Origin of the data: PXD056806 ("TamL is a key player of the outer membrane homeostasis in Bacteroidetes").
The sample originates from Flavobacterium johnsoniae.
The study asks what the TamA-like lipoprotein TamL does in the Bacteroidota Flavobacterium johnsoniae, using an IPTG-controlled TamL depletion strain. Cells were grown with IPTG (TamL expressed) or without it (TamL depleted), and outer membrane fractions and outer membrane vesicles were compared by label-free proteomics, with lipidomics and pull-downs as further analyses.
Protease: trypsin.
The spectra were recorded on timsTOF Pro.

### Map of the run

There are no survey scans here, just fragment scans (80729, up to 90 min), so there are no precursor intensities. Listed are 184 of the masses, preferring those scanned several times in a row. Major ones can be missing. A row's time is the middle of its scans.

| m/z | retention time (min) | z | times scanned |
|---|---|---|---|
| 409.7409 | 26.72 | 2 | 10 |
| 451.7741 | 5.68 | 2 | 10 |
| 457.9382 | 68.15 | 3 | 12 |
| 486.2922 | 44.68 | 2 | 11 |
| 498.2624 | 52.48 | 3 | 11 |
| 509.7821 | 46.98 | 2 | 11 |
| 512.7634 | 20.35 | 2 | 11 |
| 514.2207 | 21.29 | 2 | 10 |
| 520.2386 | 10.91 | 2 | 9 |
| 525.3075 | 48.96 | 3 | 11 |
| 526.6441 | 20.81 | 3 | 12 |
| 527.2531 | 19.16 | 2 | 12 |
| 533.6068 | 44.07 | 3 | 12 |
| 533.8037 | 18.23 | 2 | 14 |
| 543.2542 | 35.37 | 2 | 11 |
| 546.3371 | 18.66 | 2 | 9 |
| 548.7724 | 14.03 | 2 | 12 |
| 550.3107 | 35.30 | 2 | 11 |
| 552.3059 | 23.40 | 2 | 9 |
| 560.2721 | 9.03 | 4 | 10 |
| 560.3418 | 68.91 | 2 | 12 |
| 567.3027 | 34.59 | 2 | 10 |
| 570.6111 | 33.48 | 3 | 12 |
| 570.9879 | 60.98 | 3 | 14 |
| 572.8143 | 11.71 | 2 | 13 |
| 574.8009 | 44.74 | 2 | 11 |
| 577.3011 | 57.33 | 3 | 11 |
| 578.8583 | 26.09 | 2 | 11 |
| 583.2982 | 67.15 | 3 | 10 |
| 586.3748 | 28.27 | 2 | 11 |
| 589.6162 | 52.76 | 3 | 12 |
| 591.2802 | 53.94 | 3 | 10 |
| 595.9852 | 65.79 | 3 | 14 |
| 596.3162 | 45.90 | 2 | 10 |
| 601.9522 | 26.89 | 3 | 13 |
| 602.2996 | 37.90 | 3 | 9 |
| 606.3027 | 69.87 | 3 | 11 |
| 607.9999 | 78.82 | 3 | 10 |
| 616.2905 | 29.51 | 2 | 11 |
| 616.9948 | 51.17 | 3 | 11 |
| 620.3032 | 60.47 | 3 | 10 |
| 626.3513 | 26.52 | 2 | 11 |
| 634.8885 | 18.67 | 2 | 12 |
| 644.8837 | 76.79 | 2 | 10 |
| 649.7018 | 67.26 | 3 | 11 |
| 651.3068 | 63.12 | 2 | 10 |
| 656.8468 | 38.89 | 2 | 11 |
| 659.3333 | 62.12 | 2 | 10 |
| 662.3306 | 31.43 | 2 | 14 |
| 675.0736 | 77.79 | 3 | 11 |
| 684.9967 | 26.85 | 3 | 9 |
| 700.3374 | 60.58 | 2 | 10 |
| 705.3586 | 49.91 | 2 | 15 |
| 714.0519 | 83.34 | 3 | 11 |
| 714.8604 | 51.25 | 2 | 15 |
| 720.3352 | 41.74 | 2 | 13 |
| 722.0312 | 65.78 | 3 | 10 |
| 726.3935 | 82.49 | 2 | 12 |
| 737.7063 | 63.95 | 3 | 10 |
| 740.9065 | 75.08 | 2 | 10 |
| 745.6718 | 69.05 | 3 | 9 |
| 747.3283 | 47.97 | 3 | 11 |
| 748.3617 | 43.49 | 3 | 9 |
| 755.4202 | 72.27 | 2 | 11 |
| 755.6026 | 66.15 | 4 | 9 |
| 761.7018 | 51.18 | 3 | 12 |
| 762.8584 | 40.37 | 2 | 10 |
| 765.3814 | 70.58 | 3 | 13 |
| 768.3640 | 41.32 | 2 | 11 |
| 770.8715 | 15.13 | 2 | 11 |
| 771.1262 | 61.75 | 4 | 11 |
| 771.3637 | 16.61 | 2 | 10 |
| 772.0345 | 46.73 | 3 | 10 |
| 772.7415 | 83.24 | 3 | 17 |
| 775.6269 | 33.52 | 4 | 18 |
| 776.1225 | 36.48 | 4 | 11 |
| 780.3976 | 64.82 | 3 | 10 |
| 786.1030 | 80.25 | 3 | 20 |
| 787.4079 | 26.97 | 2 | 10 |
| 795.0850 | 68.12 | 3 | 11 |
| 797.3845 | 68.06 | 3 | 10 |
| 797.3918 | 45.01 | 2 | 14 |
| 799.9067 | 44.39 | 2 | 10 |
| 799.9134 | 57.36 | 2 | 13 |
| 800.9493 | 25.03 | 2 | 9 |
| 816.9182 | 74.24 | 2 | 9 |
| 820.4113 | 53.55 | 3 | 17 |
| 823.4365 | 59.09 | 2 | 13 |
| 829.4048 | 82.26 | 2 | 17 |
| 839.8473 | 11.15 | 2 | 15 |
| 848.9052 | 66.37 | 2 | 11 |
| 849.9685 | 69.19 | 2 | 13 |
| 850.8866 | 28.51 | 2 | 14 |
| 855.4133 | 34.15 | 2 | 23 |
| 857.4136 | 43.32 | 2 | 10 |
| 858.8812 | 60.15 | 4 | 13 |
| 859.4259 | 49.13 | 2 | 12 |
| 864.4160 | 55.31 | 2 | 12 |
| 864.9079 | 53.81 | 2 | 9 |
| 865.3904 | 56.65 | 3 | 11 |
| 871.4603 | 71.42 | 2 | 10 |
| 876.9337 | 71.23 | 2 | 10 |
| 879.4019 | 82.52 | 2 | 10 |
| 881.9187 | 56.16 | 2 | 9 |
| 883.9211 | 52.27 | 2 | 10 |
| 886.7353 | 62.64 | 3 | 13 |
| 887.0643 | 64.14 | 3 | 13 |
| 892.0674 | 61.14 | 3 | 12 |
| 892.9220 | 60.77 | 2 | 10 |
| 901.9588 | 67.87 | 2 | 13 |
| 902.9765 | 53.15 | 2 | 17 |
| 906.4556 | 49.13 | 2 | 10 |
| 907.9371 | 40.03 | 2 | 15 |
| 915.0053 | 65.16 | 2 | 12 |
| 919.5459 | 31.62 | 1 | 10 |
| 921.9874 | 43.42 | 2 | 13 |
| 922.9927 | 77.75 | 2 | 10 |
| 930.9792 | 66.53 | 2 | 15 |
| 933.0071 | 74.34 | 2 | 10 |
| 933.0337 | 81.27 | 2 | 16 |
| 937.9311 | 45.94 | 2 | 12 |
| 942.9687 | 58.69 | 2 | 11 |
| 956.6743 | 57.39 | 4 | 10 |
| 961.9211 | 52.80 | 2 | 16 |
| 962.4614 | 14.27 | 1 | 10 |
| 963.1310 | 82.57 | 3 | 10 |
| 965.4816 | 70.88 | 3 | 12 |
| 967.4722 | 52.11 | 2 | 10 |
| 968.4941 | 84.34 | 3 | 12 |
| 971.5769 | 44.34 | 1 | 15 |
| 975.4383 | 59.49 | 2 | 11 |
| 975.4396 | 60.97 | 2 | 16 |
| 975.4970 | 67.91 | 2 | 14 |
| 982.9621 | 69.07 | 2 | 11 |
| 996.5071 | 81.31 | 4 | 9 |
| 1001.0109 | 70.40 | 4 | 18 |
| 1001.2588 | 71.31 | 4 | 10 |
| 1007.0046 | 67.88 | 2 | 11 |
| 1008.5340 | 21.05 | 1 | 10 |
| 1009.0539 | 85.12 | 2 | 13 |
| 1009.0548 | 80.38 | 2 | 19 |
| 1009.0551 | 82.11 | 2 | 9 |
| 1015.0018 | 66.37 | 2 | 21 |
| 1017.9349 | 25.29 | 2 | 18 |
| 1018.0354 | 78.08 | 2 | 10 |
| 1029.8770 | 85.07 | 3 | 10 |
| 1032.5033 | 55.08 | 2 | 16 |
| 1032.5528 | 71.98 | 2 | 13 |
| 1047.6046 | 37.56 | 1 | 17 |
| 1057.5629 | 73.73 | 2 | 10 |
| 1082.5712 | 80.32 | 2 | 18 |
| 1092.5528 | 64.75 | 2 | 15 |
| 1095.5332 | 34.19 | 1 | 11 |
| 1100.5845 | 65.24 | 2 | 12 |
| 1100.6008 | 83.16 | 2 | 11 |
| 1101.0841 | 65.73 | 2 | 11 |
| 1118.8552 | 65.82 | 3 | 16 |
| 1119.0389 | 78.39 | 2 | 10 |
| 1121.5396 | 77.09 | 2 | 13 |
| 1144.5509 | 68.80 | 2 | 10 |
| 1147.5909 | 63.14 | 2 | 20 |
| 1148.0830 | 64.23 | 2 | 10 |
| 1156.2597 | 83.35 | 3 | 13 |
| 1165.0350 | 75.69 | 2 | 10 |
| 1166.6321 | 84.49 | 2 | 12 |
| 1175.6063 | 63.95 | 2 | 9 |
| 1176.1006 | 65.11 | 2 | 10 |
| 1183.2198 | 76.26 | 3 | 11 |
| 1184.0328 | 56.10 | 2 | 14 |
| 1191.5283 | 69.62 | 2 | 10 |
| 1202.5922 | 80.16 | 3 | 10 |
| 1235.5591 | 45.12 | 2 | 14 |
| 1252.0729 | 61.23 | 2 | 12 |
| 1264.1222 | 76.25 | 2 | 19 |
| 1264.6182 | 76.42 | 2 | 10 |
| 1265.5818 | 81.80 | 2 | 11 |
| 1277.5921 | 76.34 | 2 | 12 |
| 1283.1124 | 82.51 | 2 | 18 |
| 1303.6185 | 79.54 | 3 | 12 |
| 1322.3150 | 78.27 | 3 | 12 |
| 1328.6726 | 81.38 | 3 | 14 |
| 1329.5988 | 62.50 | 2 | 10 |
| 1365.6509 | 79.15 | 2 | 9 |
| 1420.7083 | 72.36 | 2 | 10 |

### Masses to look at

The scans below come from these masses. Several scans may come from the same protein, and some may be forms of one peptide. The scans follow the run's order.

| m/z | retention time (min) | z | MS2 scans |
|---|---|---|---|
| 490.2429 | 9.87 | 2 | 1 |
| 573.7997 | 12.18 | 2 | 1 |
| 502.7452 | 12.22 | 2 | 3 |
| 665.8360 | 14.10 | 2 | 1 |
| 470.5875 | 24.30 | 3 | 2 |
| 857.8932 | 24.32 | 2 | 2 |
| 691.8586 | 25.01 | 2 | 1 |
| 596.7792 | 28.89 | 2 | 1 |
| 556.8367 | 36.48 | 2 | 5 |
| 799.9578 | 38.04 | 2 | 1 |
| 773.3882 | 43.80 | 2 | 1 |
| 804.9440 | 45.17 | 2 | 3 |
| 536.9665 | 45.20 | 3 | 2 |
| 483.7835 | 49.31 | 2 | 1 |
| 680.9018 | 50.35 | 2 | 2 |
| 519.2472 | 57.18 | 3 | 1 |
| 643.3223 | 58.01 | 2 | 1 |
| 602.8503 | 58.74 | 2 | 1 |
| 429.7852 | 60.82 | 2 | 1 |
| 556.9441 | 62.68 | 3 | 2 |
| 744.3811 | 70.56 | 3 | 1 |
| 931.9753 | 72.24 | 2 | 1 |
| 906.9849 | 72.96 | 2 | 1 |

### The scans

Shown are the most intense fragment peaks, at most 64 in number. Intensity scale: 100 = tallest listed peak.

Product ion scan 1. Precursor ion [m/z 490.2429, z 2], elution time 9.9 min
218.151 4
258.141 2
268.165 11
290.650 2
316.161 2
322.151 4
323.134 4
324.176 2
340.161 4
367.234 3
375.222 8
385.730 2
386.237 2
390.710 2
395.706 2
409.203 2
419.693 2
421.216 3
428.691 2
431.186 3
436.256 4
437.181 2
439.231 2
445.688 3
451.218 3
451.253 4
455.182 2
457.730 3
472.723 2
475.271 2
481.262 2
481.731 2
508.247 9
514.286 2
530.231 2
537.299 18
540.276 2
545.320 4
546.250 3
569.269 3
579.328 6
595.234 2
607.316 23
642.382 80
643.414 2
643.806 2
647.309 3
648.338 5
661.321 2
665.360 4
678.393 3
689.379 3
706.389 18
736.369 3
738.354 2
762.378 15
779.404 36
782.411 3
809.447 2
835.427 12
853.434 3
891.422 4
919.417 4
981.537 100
Assignment: AENQTFAAK
Probability correct: 0.99
Source protein: Leucine--tRNA ligase (leuS, A5FMG2)
Peak labels: y2 (218.151), y6-H2O++ (324.176), y4 (436.256), precursor-NH3++ (481.731), y5 (537.299), y6-NH3 (648.338), y6 (665.360), y7-NH3 (762.378), y7 (779.404), y8-NH3 (891.422)

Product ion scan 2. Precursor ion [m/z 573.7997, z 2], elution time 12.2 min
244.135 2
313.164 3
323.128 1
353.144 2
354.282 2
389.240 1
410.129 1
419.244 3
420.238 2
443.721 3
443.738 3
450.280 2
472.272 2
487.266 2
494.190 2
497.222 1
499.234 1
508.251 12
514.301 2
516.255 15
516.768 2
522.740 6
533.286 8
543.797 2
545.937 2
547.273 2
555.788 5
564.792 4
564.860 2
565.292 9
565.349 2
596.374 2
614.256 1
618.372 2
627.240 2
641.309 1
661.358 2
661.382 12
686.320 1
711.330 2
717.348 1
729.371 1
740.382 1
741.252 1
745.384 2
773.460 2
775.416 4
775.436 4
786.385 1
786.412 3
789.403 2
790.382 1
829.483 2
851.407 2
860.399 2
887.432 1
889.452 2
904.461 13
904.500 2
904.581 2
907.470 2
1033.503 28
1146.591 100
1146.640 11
Assignment: IEENKNMIR
Probability correct: 0.99
Source protein: Outer membrane protein-like protein (Fjoh_3070, A5FFD1)
Peak labels: y3 (419.244), y7-H2O++ (443.738), int. KNMI (487.266), y8-H2O++ (508.251), y4-NH3 (516.255), y4 (533.286), precursor-H2O++ (564.792), precursor-NH3++ (565.292), y5 (661.382), b6-NH3 (711.330), y6 (775.416), y7-NH3 (887.432), y7 (904.461), y8 (1033.503), precursor (1146.591)

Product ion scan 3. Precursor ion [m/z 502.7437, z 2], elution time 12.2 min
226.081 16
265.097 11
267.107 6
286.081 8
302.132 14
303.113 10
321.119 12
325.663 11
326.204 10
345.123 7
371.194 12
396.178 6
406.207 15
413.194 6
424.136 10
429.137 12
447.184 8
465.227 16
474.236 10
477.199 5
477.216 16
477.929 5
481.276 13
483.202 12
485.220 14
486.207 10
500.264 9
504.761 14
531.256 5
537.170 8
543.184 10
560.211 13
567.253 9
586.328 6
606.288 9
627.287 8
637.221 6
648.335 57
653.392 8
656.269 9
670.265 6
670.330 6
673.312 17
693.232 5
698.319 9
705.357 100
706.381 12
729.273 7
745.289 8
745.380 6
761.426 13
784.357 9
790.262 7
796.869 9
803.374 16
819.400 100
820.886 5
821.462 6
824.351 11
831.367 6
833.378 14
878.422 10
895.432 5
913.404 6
Assignment: GQNGMQEIK
Probability correct: 0.99
Source protein: Leucine--tRNA ligase (leuS, A5FMG2)
Peak labels: int. NGM (303.113), int. QEI (371.194), y8-H2O++ (465.227), y8++ (474.236), y5 (648.335), y6 (705.357), b7 (745.289), y7 (819.400)

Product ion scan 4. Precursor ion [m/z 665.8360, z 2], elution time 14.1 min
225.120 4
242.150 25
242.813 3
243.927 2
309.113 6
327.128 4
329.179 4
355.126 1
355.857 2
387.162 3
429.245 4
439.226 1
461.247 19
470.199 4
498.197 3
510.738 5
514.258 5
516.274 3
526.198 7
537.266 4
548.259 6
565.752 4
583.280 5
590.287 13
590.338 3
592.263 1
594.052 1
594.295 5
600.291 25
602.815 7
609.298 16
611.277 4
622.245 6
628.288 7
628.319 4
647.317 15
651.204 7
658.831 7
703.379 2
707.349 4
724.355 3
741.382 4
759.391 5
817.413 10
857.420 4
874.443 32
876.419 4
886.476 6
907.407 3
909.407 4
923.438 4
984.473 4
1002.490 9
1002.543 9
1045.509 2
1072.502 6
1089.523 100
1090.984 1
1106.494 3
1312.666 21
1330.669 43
Assignment: IQSQGNIENATR
Probability correct: 0.99
Source protein: Outer membrane protein-like protein (Fjoh_3070, A5FFD1)
Peak labels: b2-NH3 (225.120), b2 (242.150), b3 (329.179), int. SQGN (387.162), b4-H2O (439.226), y4 (461.247), b5 (514.258), y5 (590.287), y11-H2O++ (600.291), y11++ (609.298), b6-NH3 (611.277), y6 (703.379), b7-NH3 (724.355), b7 (741.382), y7 (817.413), y8-NH3 (857.420), y8 (874.443), b9 (984.473), y9 (1002.490), y10-NH3 (1072.502), y10 (1089.523), precursor (1330.669)

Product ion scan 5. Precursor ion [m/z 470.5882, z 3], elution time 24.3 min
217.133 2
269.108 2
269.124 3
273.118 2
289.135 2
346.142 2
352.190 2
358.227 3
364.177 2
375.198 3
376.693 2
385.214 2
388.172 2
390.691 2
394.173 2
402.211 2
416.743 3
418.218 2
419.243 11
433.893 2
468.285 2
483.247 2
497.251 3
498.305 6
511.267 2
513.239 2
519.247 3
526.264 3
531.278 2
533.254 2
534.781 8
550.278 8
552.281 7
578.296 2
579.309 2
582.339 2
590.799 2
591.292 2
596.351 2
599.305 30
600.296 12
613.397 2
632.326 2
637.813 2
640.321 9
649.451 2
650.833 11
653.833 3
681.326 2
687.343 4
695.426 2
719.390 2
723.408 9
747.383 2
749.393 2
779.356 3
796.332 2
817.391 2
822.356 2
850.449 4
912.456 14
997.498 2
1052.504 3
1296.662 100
Assignment: IVERPQHMLMR
Probability correct: 0.99
Source protein: Ribonucleoside-diphosphate reductase (SAMN05444388_11141, A0A1M5T9S9)
Peak labels: int. HM (269.108), y2-NH3 (289.135), y3-NH3 (402.211), y3 (419.243), b4 (498.305), y8-NH3++ (526.264), y4-NH3 (533.254), y8++ (534.781), y4 (550.278), y9-NH3++ (590.799), y9++ (599.305), y10-NH3++ (640.321), y5 (687.343), b6 (723.408), y7 (912.456), y10 (1296.662)

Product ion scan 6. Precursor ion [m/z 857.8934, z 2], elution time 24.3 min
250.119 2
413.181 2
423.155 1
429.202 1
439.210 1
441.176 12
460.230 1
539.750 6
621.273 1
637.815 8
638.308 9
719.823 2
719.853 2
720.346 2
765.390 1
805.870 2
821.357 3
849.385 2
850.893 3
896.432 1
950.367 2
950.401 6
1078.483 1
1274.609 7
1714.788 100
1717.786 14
Assignment: NYYPVKEAENSNMR
Probability correct: 0.90
Source protein: Ribonucleoside-diphosphate reductase (SAMN05444388_11141, A0A1M5T9S9)
Peak labels: a2 (250.119), a3 (413.181), b7-NH3++ (439.210), b3 (441.176), y9++ (539.750), y5 (621.273), y11++ (637.815), b6 (765.390), y7 (821.357), precursor-NH3++ (849.385), y8 (950.401), y9 (1078.483), y11 (1274.609), precursor (1714.788)

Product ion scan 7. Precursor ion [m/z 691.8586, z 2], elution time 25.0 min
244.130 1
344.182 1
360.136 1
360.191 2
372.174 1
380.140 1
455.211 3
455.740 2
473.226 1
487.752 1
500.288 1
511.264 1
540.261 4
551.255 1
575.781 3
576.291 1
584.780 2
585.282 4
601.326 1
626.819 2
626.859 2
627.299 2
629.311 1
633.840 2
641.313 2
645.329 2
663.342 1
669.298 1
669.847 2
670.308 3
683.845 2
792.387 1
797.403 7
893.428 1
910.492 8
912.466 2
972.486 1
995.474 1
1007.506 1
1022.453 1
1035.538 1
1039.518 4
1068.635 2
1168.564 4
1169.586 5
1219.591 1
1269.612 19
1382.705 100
Assignment: ITEELKEYETK
Probability correct: 0.99
Source protein: DNA mismatch repair protein MutS (mutS, A5FJ63)
Peak labels: b3 (344.182), int. TEE (360.136), int. EEL (372.174), b4-H2O (455.211), y7++ (455.740), b4 (473.226), y8-H2O++ (511.264), y4 (540.261), y9-H2O++ (575.781), y9++ (584.780), y5 (669.298), y6 (797.403), y7 (910.492), y8 (1039.518), y9 (1168.564), b10-NH3 (1219.591), y10 (1269.612)

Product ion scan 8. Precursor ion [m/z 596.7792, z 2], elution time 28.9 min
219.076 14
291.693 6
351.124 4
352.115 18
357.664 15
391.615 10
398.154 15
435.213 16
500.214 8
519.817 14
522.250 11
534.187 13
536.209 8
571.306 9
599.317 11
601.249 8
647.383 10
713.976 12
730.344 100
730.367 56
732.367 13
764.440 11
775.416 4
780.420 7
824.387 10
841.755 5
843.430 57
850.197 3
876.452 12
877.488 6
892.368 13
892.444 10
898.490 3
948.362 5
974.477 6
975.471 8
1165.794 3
Assignment: SMMLPENSQR
Probability correct: 0.90
Source protein: Transmembrane protein (Fjoh_1317, A5FKC1)
Peak labels: b2 (219.076), y6 (730.344), y7 (843.430), y8 (974.477)

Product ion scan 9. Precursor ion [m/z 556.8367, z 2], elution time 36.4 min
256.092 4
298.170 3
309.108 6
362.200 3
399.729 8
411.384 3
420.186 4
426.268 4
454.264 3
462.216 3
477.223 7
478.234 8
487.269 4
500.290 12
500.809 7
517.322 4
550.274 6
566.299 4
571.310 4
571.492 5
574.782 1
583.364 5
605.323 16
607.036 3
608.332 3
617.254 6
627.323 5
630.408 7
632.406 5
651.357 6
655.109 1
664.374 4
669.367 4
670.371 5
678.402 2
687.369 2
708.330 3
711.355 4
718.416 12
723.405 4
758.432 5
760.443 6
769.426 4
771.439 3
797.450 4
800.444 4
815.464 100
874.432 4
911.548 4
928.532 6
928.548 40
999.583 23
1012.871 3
Assignment: LALPLKDTNK
Probability correct: 0.99
Source protein: DNA mismatch repair protein MutS (mutS, A5FJ63)
Peak labels: y3 (362.200), y7-NH3++ (399.729), int. PLKD (454.264), y4 (477.223), y9++ (500.290), y5 (605.323), y6 (718.416), y7-H2O (797.450), y7 (815.464), y8 (928.548), y9 (999.583)

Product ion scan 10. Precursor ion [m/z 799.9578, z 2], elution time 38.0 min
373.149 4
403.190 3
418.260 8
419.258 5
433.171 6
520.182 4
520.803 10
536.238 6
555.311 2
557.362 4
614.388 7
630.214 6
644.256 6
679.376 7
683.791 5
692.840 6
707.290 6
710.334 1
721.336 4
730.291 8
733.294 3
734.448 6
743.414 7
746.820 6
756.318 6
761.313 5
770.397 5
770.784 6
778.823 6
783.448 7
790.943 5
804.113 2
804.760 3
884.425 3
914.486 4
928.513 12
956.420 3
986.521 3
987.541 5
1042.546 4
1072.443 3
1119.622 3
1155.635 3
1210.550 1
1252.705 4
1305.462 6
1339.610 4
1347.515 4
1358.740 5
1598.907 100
Assignment: IKTTLNQDAPVAISK
Probability correct: 0.99
Source protein: DNA mismatch repair protein MutS (mutS, A5FJ63)
Peak labels: y4 (418.260), b5 (557.362), y6 (614.388), y13++ (679.376), y14++ (743.414), precursor-H2O++ (790.943), b8 (914.486), y9 (928.513), y10 (1042.546), y11 (1155.635), b12 (1252.705), precursor (1598.907)

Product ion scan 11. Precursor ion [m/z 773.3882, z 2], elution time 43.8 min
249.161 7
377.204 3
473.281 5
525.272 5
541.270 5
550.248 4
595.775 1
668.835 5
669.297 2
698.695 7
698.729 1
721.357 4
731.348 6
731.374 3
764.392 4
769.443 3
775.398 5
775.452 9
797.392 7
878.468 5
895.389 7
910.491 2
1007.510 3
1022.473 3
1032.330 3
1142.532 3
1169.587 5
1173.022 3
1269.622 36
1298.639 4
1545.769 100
Relative to scan 7, the neutral mass is about 163.06 Da heavier. The peaks in common include scan 7's y5, y6, y7 and y10.
Assignment: YITEELKEYETK
Probability correct: 0.99
Source protein: DNA mismatch repair protein MutS (mutS, A5FJ63)
Peak labels: a2 (249.161), y3 (377.204), int. KEYE (550.248), y5 (669.297), b6-H2O (731.374), precursor-H2O++ (764.392), y6 (797.392), y7 (910.491), b9 (1169.587), y10 (1269.622), b10 (1298.639), precursor (1545.769)

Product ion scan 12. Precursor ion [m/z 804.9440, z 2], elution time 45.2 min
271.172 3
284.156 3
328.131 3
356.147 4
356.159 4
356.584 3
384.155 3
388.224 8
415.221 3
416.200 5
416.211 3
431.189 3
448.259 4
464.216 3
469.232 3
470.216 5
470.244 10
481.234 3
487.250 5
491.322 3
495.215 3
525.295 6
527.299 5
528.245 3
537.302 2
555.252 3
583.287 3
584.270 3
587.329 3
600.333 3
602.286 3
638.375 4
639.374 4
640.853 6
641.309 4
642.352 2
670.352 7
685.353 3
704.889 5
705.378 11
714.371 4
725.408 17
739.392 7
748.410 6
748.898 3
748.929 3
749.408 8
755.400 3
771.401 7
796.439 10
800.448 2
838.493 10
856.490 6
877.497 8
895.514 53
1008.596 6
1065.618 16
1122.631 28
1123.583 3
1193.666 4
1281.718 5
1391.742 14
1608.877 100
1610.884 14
Assignment: ISQSAGGIGLSIHNVR
Probability correct: 0.99
Source protein: Ribonucleoside-diphosphate reductase (SAMN05444388_11141, A0A1M5T9S9)
Peak labels: y3 (388.224), b4 (416.211), y8++ (448.259), b5-H2O (469.232), b5-NH3 (470.216), b5 (487.250), y4 (525.295), b7-H2O (583.287), b7-NH3 (584.270), y5 (638.375), y13++ (640.853), y14++ (704.889), b8 (714.371), y6 (725.408), y15-H2O++ (739.392), y15++ (748.410), b9 (771.401), precursor-NH3++ (796.439), y7 (838.493), y8-H2O (877.497), y8 (895.514), y9 (1008.596), y10 (1065.618), y11 (1122.631), y12 (1193.666), y14-NH3 (1391.742), precursor (1608.877)

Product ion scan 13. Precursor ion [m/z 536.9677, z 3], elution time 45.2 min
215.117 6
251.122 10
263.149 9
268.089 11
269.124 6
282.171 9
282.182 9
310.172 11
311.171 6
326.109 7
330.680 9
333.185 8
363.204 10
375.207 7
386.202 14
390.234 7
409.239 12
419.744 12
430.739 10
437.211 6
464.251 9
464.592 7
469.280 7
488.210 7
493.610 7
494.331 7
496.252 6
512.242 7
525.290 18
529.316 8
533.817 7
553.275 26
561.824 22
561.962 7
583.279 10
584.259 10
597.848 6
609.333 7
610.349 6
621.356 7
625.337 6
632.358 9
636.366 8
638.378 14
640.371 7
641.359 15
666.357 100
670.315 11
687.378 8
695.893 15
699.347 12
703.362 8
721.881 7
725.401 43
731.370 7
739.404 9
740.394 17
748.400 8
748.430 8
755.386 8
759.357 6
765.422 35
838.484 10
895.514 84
Same neutral mass as scan 12, in a different charge state and at about the same time. Shared peaks include scan 12's y4, y5, y6, y7, y8 and y15++.
Assignment: ISQSAGGIGLSIHNVR
Probability correct: 0.90
Source protein: Ribonucleoside-diphosphate reductase (SAMN05444388_11141, A0A1M5T9S9)
Peak labels: y4++ (263.149), b3-H2O (311.171), y6++ (363.204), y7++ (419.744), y4 (525.290), y11++ (561.824), b7-H2O (583.279), b7-NH3 (584.259), y5-NH3 (621.356), y5 (638.378), y14-H2O++ (695.893), y6 (725.401), y15-H2O++ (739.404), y15++ (748.400), y7 (838.484), y8 (895.514)

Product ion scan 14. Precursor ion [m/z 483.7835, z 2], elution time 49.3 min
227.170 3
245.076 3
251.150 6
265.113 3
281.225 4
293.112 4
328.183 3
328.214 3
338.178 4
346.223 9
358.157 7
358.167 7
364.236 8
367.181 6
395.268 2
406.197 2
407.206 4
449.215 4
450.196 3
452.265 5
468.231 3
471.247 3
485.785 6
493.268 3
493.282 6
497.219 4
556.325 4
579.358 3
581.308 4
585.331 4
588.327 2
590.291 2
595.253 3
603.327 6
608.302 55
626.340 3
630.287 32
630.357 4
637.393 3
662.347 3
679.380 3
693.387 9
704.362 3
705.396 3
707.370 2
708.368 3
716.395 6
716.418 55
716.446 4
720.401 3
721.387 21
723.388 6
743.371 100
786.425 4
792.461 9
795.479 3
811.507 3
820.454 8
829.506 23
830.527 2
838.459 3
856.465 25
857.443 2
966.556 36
Assignment: HLLEDLVK
Probability correct: 0.99
Source protein: Ribonucleoside-diphosphate reductase (SAMN05444388_11141, A0A1M5T9S9)
Peak labels: b2 (251.150), b3-H2O (346.223), b3 (364.236), int. LLED (471.247), b4 (493.282), y5-H2O (585.331), b5-H2O (590.291), y5 (603.327), b5 (608.302), y6 (716.418), b6 (721.387), a7 (792.461), b7 (820.454), y7 (829.506), precursor (966.556)

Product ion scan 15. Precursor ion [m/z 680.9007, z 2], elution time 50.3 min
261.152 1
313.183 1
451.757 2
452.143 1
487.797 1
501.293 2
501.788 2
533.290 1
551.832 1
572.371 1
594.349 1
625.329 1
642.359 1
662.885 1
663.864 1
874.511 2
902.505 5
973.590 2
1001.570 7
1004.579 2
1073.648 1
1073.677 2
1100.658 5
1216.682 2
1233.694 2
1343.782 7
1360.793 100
Assignment: RVLSGEFIVVNK
Probability correct: 0.90
Source protein: Ribonucleoside-diphosphate reductase (SAMN05444388_11141, A0A1M5T9S9)
Peak labels: y2 (261.152), b8++ (451.757), b9++ (501.293), y5 (572.371), b6-NH3 (625.329), b6 (642.359), a8 (874.511), b8 (902.505), b9 (1001.570), b10 (1100.658), precursor (1360.793)

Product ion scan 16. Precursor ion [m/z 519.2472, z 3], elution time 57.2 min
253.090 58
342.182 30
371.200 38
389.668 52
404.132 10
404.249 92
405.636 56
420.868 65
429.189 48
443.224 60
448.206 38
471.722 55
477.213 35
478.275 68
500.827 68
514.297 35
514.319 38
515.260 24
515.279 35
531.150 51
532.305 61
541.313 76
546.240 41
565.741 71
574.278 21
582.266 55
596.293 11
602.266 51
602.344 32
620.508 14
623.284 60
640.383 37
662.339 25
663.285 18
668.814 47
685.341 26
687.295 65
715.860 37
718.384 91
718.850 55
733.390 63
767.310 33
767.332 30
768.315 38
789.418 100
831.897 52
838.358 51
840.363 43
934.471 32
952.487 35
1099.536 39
Assignment: TSMHFYAWQSGLK
Probability correct: 0.99
Source protein: Ribonucleoside-diphosphate reductase (SAMN05444388_11141, A0A1M5T9S9)
Peak labels: y4 (404.249), y5-H2O (514.297), y5-NH3 (515.279), y5 (532.305), y6 (718.384), y12-H2O++ (718.850), b6 (767.310), y7 (789.418), b7 (838.358), y8-H2O (934.471), y8 (952.487), y9 (1099.536)

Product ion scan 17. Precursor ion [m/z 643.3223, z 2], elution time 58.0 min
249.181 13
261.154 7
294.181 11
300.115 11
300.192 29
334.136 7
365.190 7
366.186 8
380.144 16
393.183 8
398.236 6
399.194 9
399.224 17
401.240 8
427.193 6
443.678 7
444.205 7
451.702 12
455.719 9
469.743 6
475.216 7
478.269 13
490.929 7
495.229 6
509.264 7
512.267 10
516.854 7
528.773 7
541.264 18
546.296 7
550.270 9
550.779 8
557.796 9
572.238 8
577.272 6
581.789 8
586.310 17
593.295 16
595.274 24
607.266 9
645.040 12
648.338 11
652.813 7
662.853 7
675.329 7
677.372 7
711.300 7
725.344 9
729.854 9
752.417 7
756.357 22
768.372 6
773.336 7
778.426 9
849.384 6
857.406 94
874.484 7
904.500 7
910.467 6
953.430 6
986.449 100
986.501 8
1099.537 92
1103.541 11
Assignment: SVIETYDLMSK
Probability correct: 0.99
Source protein: Ribonucleoside-diphosphate reductase (SAMN05444388_11141, A0A1M5T9S9)
Peak labels: b3 (300.192), int. TYD (380.144), y4 (478.269), b5-H2O (512.267), y9-H2O++ (541.264), y9++ (550.270), y5 (593.295), b6-H2O (675.329), y6 (756.357), y7 (857.406), y8 (986.449), y9 (1099.537)

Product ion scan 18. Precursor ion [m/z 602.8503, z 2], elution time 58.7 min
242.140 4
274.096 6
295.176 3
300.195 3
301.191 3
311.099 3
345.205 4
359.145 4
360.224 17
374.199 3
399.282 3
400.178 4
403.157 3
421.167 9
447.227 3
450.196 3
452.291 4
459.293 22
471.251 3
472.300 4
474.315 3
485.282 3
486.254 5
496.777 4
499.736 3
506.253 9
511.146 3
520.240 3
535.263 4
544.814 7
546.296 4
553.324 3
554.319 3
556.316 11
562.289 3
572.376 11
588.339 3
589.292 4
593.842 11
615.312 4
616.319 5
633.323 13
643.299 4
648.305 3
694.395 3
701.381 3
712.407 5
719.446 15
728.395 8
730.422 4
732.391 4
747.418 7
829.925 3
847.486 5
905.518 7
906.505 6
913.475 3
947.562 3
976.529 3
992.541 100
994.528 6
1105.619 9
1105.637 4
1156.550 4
Assignment: VLSGEFIVVNK
Probability correct: 0.99
Source protein: Ribonucleoside-diphosphate reductase (SAMN05444388_11141, A0A1M5T9S9)
Peak labels: b3 (300.195), y3 (360.224), int. GEFI (447.227), y4 (459.293), b5 (486.254), y9++ (496.777), y10++ (553.324), y5 (572.376), precursor-H2O++ (593.842), b6-H2O (615.312), b6 (633.323), y6 (719.446), b7-H2O (728.395), y8 (905.518), y9 (992.541), y10 (1105.619)

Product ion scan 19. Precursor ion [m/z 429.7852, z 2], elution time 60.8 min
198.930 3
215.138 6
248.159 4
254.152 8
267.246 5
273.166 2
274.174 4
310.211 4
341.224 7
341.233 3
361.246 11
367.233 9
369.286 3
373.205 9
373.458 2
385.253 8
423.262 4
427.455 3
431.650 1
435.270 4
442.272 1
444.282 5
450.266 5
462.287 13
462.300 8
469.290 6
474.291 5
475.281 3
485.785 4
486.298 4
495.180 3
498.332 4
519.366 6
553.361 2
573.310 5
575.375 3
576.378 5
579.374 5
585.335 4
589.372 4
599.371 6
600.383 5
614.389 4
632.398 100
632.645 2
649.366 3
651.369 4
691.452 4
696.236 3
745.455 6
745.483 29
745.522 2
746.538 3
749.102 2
Assignment: ILGITLTK
Probability correct: 0.99
Source protein: DNA mismatch repair protein MutS (mutS, A5FJ63)
Peak labels: int. IT (215.138), y2 (248.159), y3 (361.246), y4-H2O (444.282), y4 (462.287), b5 (498.332), y5 (575.375), y6-H2O (614.389), y6 (632.398), y7 (745.483)

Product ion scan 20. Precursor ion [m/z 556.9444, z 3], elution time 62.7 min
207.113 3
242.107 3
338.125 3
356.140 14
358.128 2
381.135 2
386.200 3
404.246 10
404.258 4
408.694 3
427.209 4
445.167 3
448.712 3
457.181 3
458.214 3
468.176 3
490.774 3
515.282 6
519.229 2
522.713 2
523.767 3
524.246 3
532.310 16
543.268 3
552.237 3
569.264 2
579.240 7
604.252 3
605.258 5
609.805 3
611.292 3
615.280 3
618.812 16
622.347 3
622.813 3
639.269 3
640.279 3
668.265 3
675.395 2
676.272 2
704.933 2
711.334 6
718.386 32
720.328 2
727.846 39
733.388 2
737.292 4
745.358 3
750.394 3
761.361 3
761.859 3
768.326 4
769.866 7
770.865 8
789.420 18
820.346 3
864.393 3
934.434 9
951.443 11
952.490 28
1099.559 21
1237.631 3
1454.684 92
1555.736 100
Compared with scan 16, the neutral mass is about 113.09 Da heavier. Shared peaks include that scan's y4, y5, y6, y7, y8 and y9. Moved by the same mass: that scan's b7 to 951.443 (b8 here).
Assignment: LTSMHFYAWQSGLK
Probability correct: 0.99
Source protein: Ribonucleoside-diphosphate reductase (SAMN05444388_11141, A0A1M5T9S9)
Peak labels: int. SMH-H2O (338.125), int. SMH (356.140), y4 (404.246), y5-NH3 (515.282), y5 (532.310), b9++ (569.264), int. MHFY (579.240), y10-H2O++ (609.805), y10++ (618.812), y6 (718.386), y12++ (727.846), b13++ (761.859), y13-NH3++ (769.866), y7 (789.420), b8 (951.443), y8 (952.490), y9 (1099.559), y12 (1454.684), y13 (1555.736)

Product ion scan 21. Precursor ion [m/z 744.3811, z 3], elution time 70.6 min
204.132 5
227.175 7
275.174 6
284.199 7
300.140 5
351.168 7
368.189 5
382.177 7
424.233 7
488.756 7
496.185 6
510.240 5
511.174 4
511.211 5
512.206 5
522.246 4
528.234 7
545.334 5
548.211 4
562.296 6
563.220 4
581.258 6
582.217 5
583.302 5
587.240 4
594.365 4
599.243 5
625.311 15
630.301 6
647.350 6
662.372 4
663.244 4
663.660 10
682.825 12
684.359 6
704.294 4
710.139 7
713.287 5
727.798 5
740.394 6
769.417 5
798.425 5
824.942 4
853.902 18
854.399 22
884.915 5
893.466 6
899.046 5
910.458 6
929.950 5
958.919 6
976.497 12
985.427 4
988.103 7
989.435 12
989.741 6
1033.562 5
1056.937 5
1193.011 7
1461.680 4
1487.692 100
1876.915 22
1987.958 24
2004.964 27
Assignment: LLQGLNDIDWSESIKESQR
Probability correct: 0.99
Source protein: Leucine--tRNA ligase (leuS, A5FMG2)
Peak labels: b2 (227.175), y7++ (424.233), y8++ (488.756), y10++ (625.311), y5 (647.350), y11++ (682.825), y14++ (853.902), y14++ isotope (854.399), y16-H2O++ (929.950), y8 (976.497), y16 (1876.915), y17-NH3 (1987.958), y17 (2004.964)

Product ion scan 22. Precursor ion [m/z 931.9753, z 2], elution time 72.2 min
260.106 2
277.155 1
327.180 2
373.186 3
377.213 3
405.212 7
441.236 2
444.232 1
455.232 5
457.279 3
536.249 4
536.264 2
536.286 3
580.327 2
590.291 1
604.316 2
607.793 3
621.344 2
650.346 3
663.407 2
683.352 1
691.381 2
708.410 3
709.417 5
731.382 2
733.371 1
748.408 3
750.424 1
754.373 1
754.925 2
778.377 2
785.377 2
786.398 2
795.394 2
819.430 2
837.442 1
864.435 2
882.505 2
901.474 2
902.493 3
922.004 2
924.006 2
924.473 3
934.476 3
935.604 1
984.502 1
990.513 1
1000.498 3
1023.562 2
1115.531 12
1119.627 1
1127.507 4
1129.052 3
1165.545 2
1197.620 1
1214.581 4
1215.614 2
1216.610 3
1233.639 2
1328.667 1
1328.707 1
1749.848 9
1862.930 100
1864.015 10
Assignment: LYQMIVDYEKELYR
Probability correct: 0.99
Source protein: Outer membrane protein-like protein (Fjoh_3070, A5FFD1)
Peak labels: b2 (277.155), a3 (377.213), b3 (405.212), b4 (536.249), y5-NH3 (691.381), y5 (708.410), b6-NH3 (731.382), b6 (748.408), b12-H2O++ (754.373), y12-NH3++ (785.377), y6-H2O (819.430), y6 (837.442), y7 (1000.498), y8 (1115.531), y9 (1214.581), y13 (1749.848), precursor (1862.930)

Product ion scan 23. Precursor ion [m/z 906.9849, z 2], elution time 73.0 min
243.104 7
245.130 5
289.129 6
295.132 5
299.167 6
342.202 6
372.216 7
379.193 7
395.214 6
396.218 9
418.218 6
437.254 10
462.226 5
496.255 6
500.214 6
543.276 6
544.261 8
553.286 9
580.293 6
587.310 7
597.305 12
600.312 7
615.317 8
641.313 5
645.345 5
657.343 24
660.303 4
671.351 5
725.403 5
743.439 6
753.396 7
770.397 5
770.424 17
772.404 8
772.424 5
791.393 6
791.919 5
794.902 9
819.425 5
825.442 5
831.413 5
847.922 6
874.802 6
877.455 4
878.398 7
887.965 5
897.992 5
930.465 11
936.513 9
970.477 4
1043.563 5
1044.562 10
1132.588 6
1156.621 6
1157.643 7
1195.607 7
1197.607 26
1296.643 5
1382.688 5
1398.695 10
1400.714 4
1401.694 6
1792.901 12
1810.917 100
Assignment: LINQGMILGTTAYVYR
Probability correct: 0.90
Source protein: Leucine--tRNA ligase (leuS, A5FMG2)
Peak labels: y3 (437.254), y4 (600.312), b6 (657.343), y5 (671.351), b7-NH3 (753.396), b7 (770.424), y6 (772.404), precursor-H2O++ (897.992), y8 (930.465), y9 (1043.563), y10 (1156.621)

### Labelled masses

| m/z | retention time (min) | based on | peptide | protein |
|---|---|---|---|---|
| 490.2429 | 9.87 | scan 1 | AENQTFAAK | leuS |
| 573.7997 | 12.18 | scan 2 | IEENKNMIR | Outer membrane protein-like protein (A5FFD1) |
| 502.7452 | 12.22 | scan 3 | GQNGMQEIK | leuS |
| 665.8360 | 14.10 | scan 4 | IQSQGNIENATR | Outer membrane protein-like protein (A5FFD1) |
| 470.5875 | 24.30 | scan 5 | IVERPQHMLMR | Ribonucleoside-diphosphate reductase (A0A1M5T9S9) |
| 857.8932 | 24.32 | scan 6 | NYYPVKEAENSNMR | Ribonucleoside-diphosphate reductase (A0A1M5T9S9) |
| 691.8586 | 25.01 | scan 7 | ITEELKEYETK | mutS |
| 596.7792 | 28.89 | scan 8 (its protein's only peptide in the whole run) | SMMLPENSQR | Transmembrane protein (A5FKC1) (rests on one peptide) |
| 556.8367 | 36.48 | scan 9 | LALPLKDTNK | mutS |
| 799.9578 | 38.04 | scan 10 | IKTTLNQDAPVAISK | mutS |
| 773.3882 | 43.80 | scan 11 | YITEELKEYETK | mutS |
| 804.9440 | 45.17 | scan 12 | ISQSAGGIGLSIHNVR | Ribonucleoside-diphosphate reductase (A0A1M5T9S9) |
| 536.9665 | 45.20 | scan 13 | ISQSAGGIGLSIHNVR | Ribonucleoside-diphosphate reductase (A0A1M5T9S9) |
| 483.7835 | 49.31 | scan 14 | HLLEDLVK | Ribonucleoside-diphosphate reductase (A0A1M5T9S9) |
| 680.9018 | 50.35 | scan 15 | RVLSGEFIVVNK | Ribonucleoside-diphosphate reductase (A0A1M5T9S9) |
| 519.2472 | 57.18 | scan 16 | TSMHFYAWQSGLK | Ribonucleoside-diphosphate reductase (A0A1M5T9S9) |
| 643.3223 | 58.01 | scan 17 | SVIETYDLMSK | Ribonucleoside-diphosphate reductase (A0A1M5T9S9) |
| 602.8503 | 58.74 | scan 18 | VLSGEFIVVNK | Ribonucleoside-diphosphate reductase (A0A1M5T9S9) |
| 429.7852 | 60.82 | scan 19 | ILGITLTK | mutS |
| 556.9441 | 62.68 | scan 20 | LTSMHFYAWQSGLK | Ribonucleoside-diphosphate reductase (A0A1M5T9S9) |
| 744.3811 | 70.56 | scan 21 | LLQGLNDIDWSESIKESQR | leuS |
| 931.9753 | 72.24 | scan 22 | LYQMIVDYEKELYR | Outer membrane protein-like protein (A5FFD1) |
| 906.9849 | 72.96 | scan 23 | LINQGMILGTTAYVYR | leuS |

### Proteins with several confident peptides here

- Scans 1, 3, 21 and 23: 4 peptides of Leucine--tRNA ligase (leuS, A5FMG2). These scans cover residues 17-25, 270-288, 423-431 and 647-662 of its 954 residues.
- Scans 2, 4 and 22: 3 peptides of Outer membrane protein-like protein (Fjoh_3070, A5FFD1). These scans cover residues 111-122, 185-193 and 402-415 of its 415 residues.
- Scans 5, 6, 12, 13, 14, 15, 16, 17, 18 and 20: 9 peptides of Ribonucleoside-diphosphate reductase (SAMN05444388_11141, A0A1M5T9S9). These scans cover residues 162-172, 184-194, 240-255, 482-495, 629-648 and 721-734 of its 797 residues.
- Scans 7, 9, 10, 11 and 19: 5 peptides of DNA mismatch repair protein MutS (mutS, A5FJ63). These scans cover residues 50-57, 311-320, 410-424 and 504-515 of its 868 residues.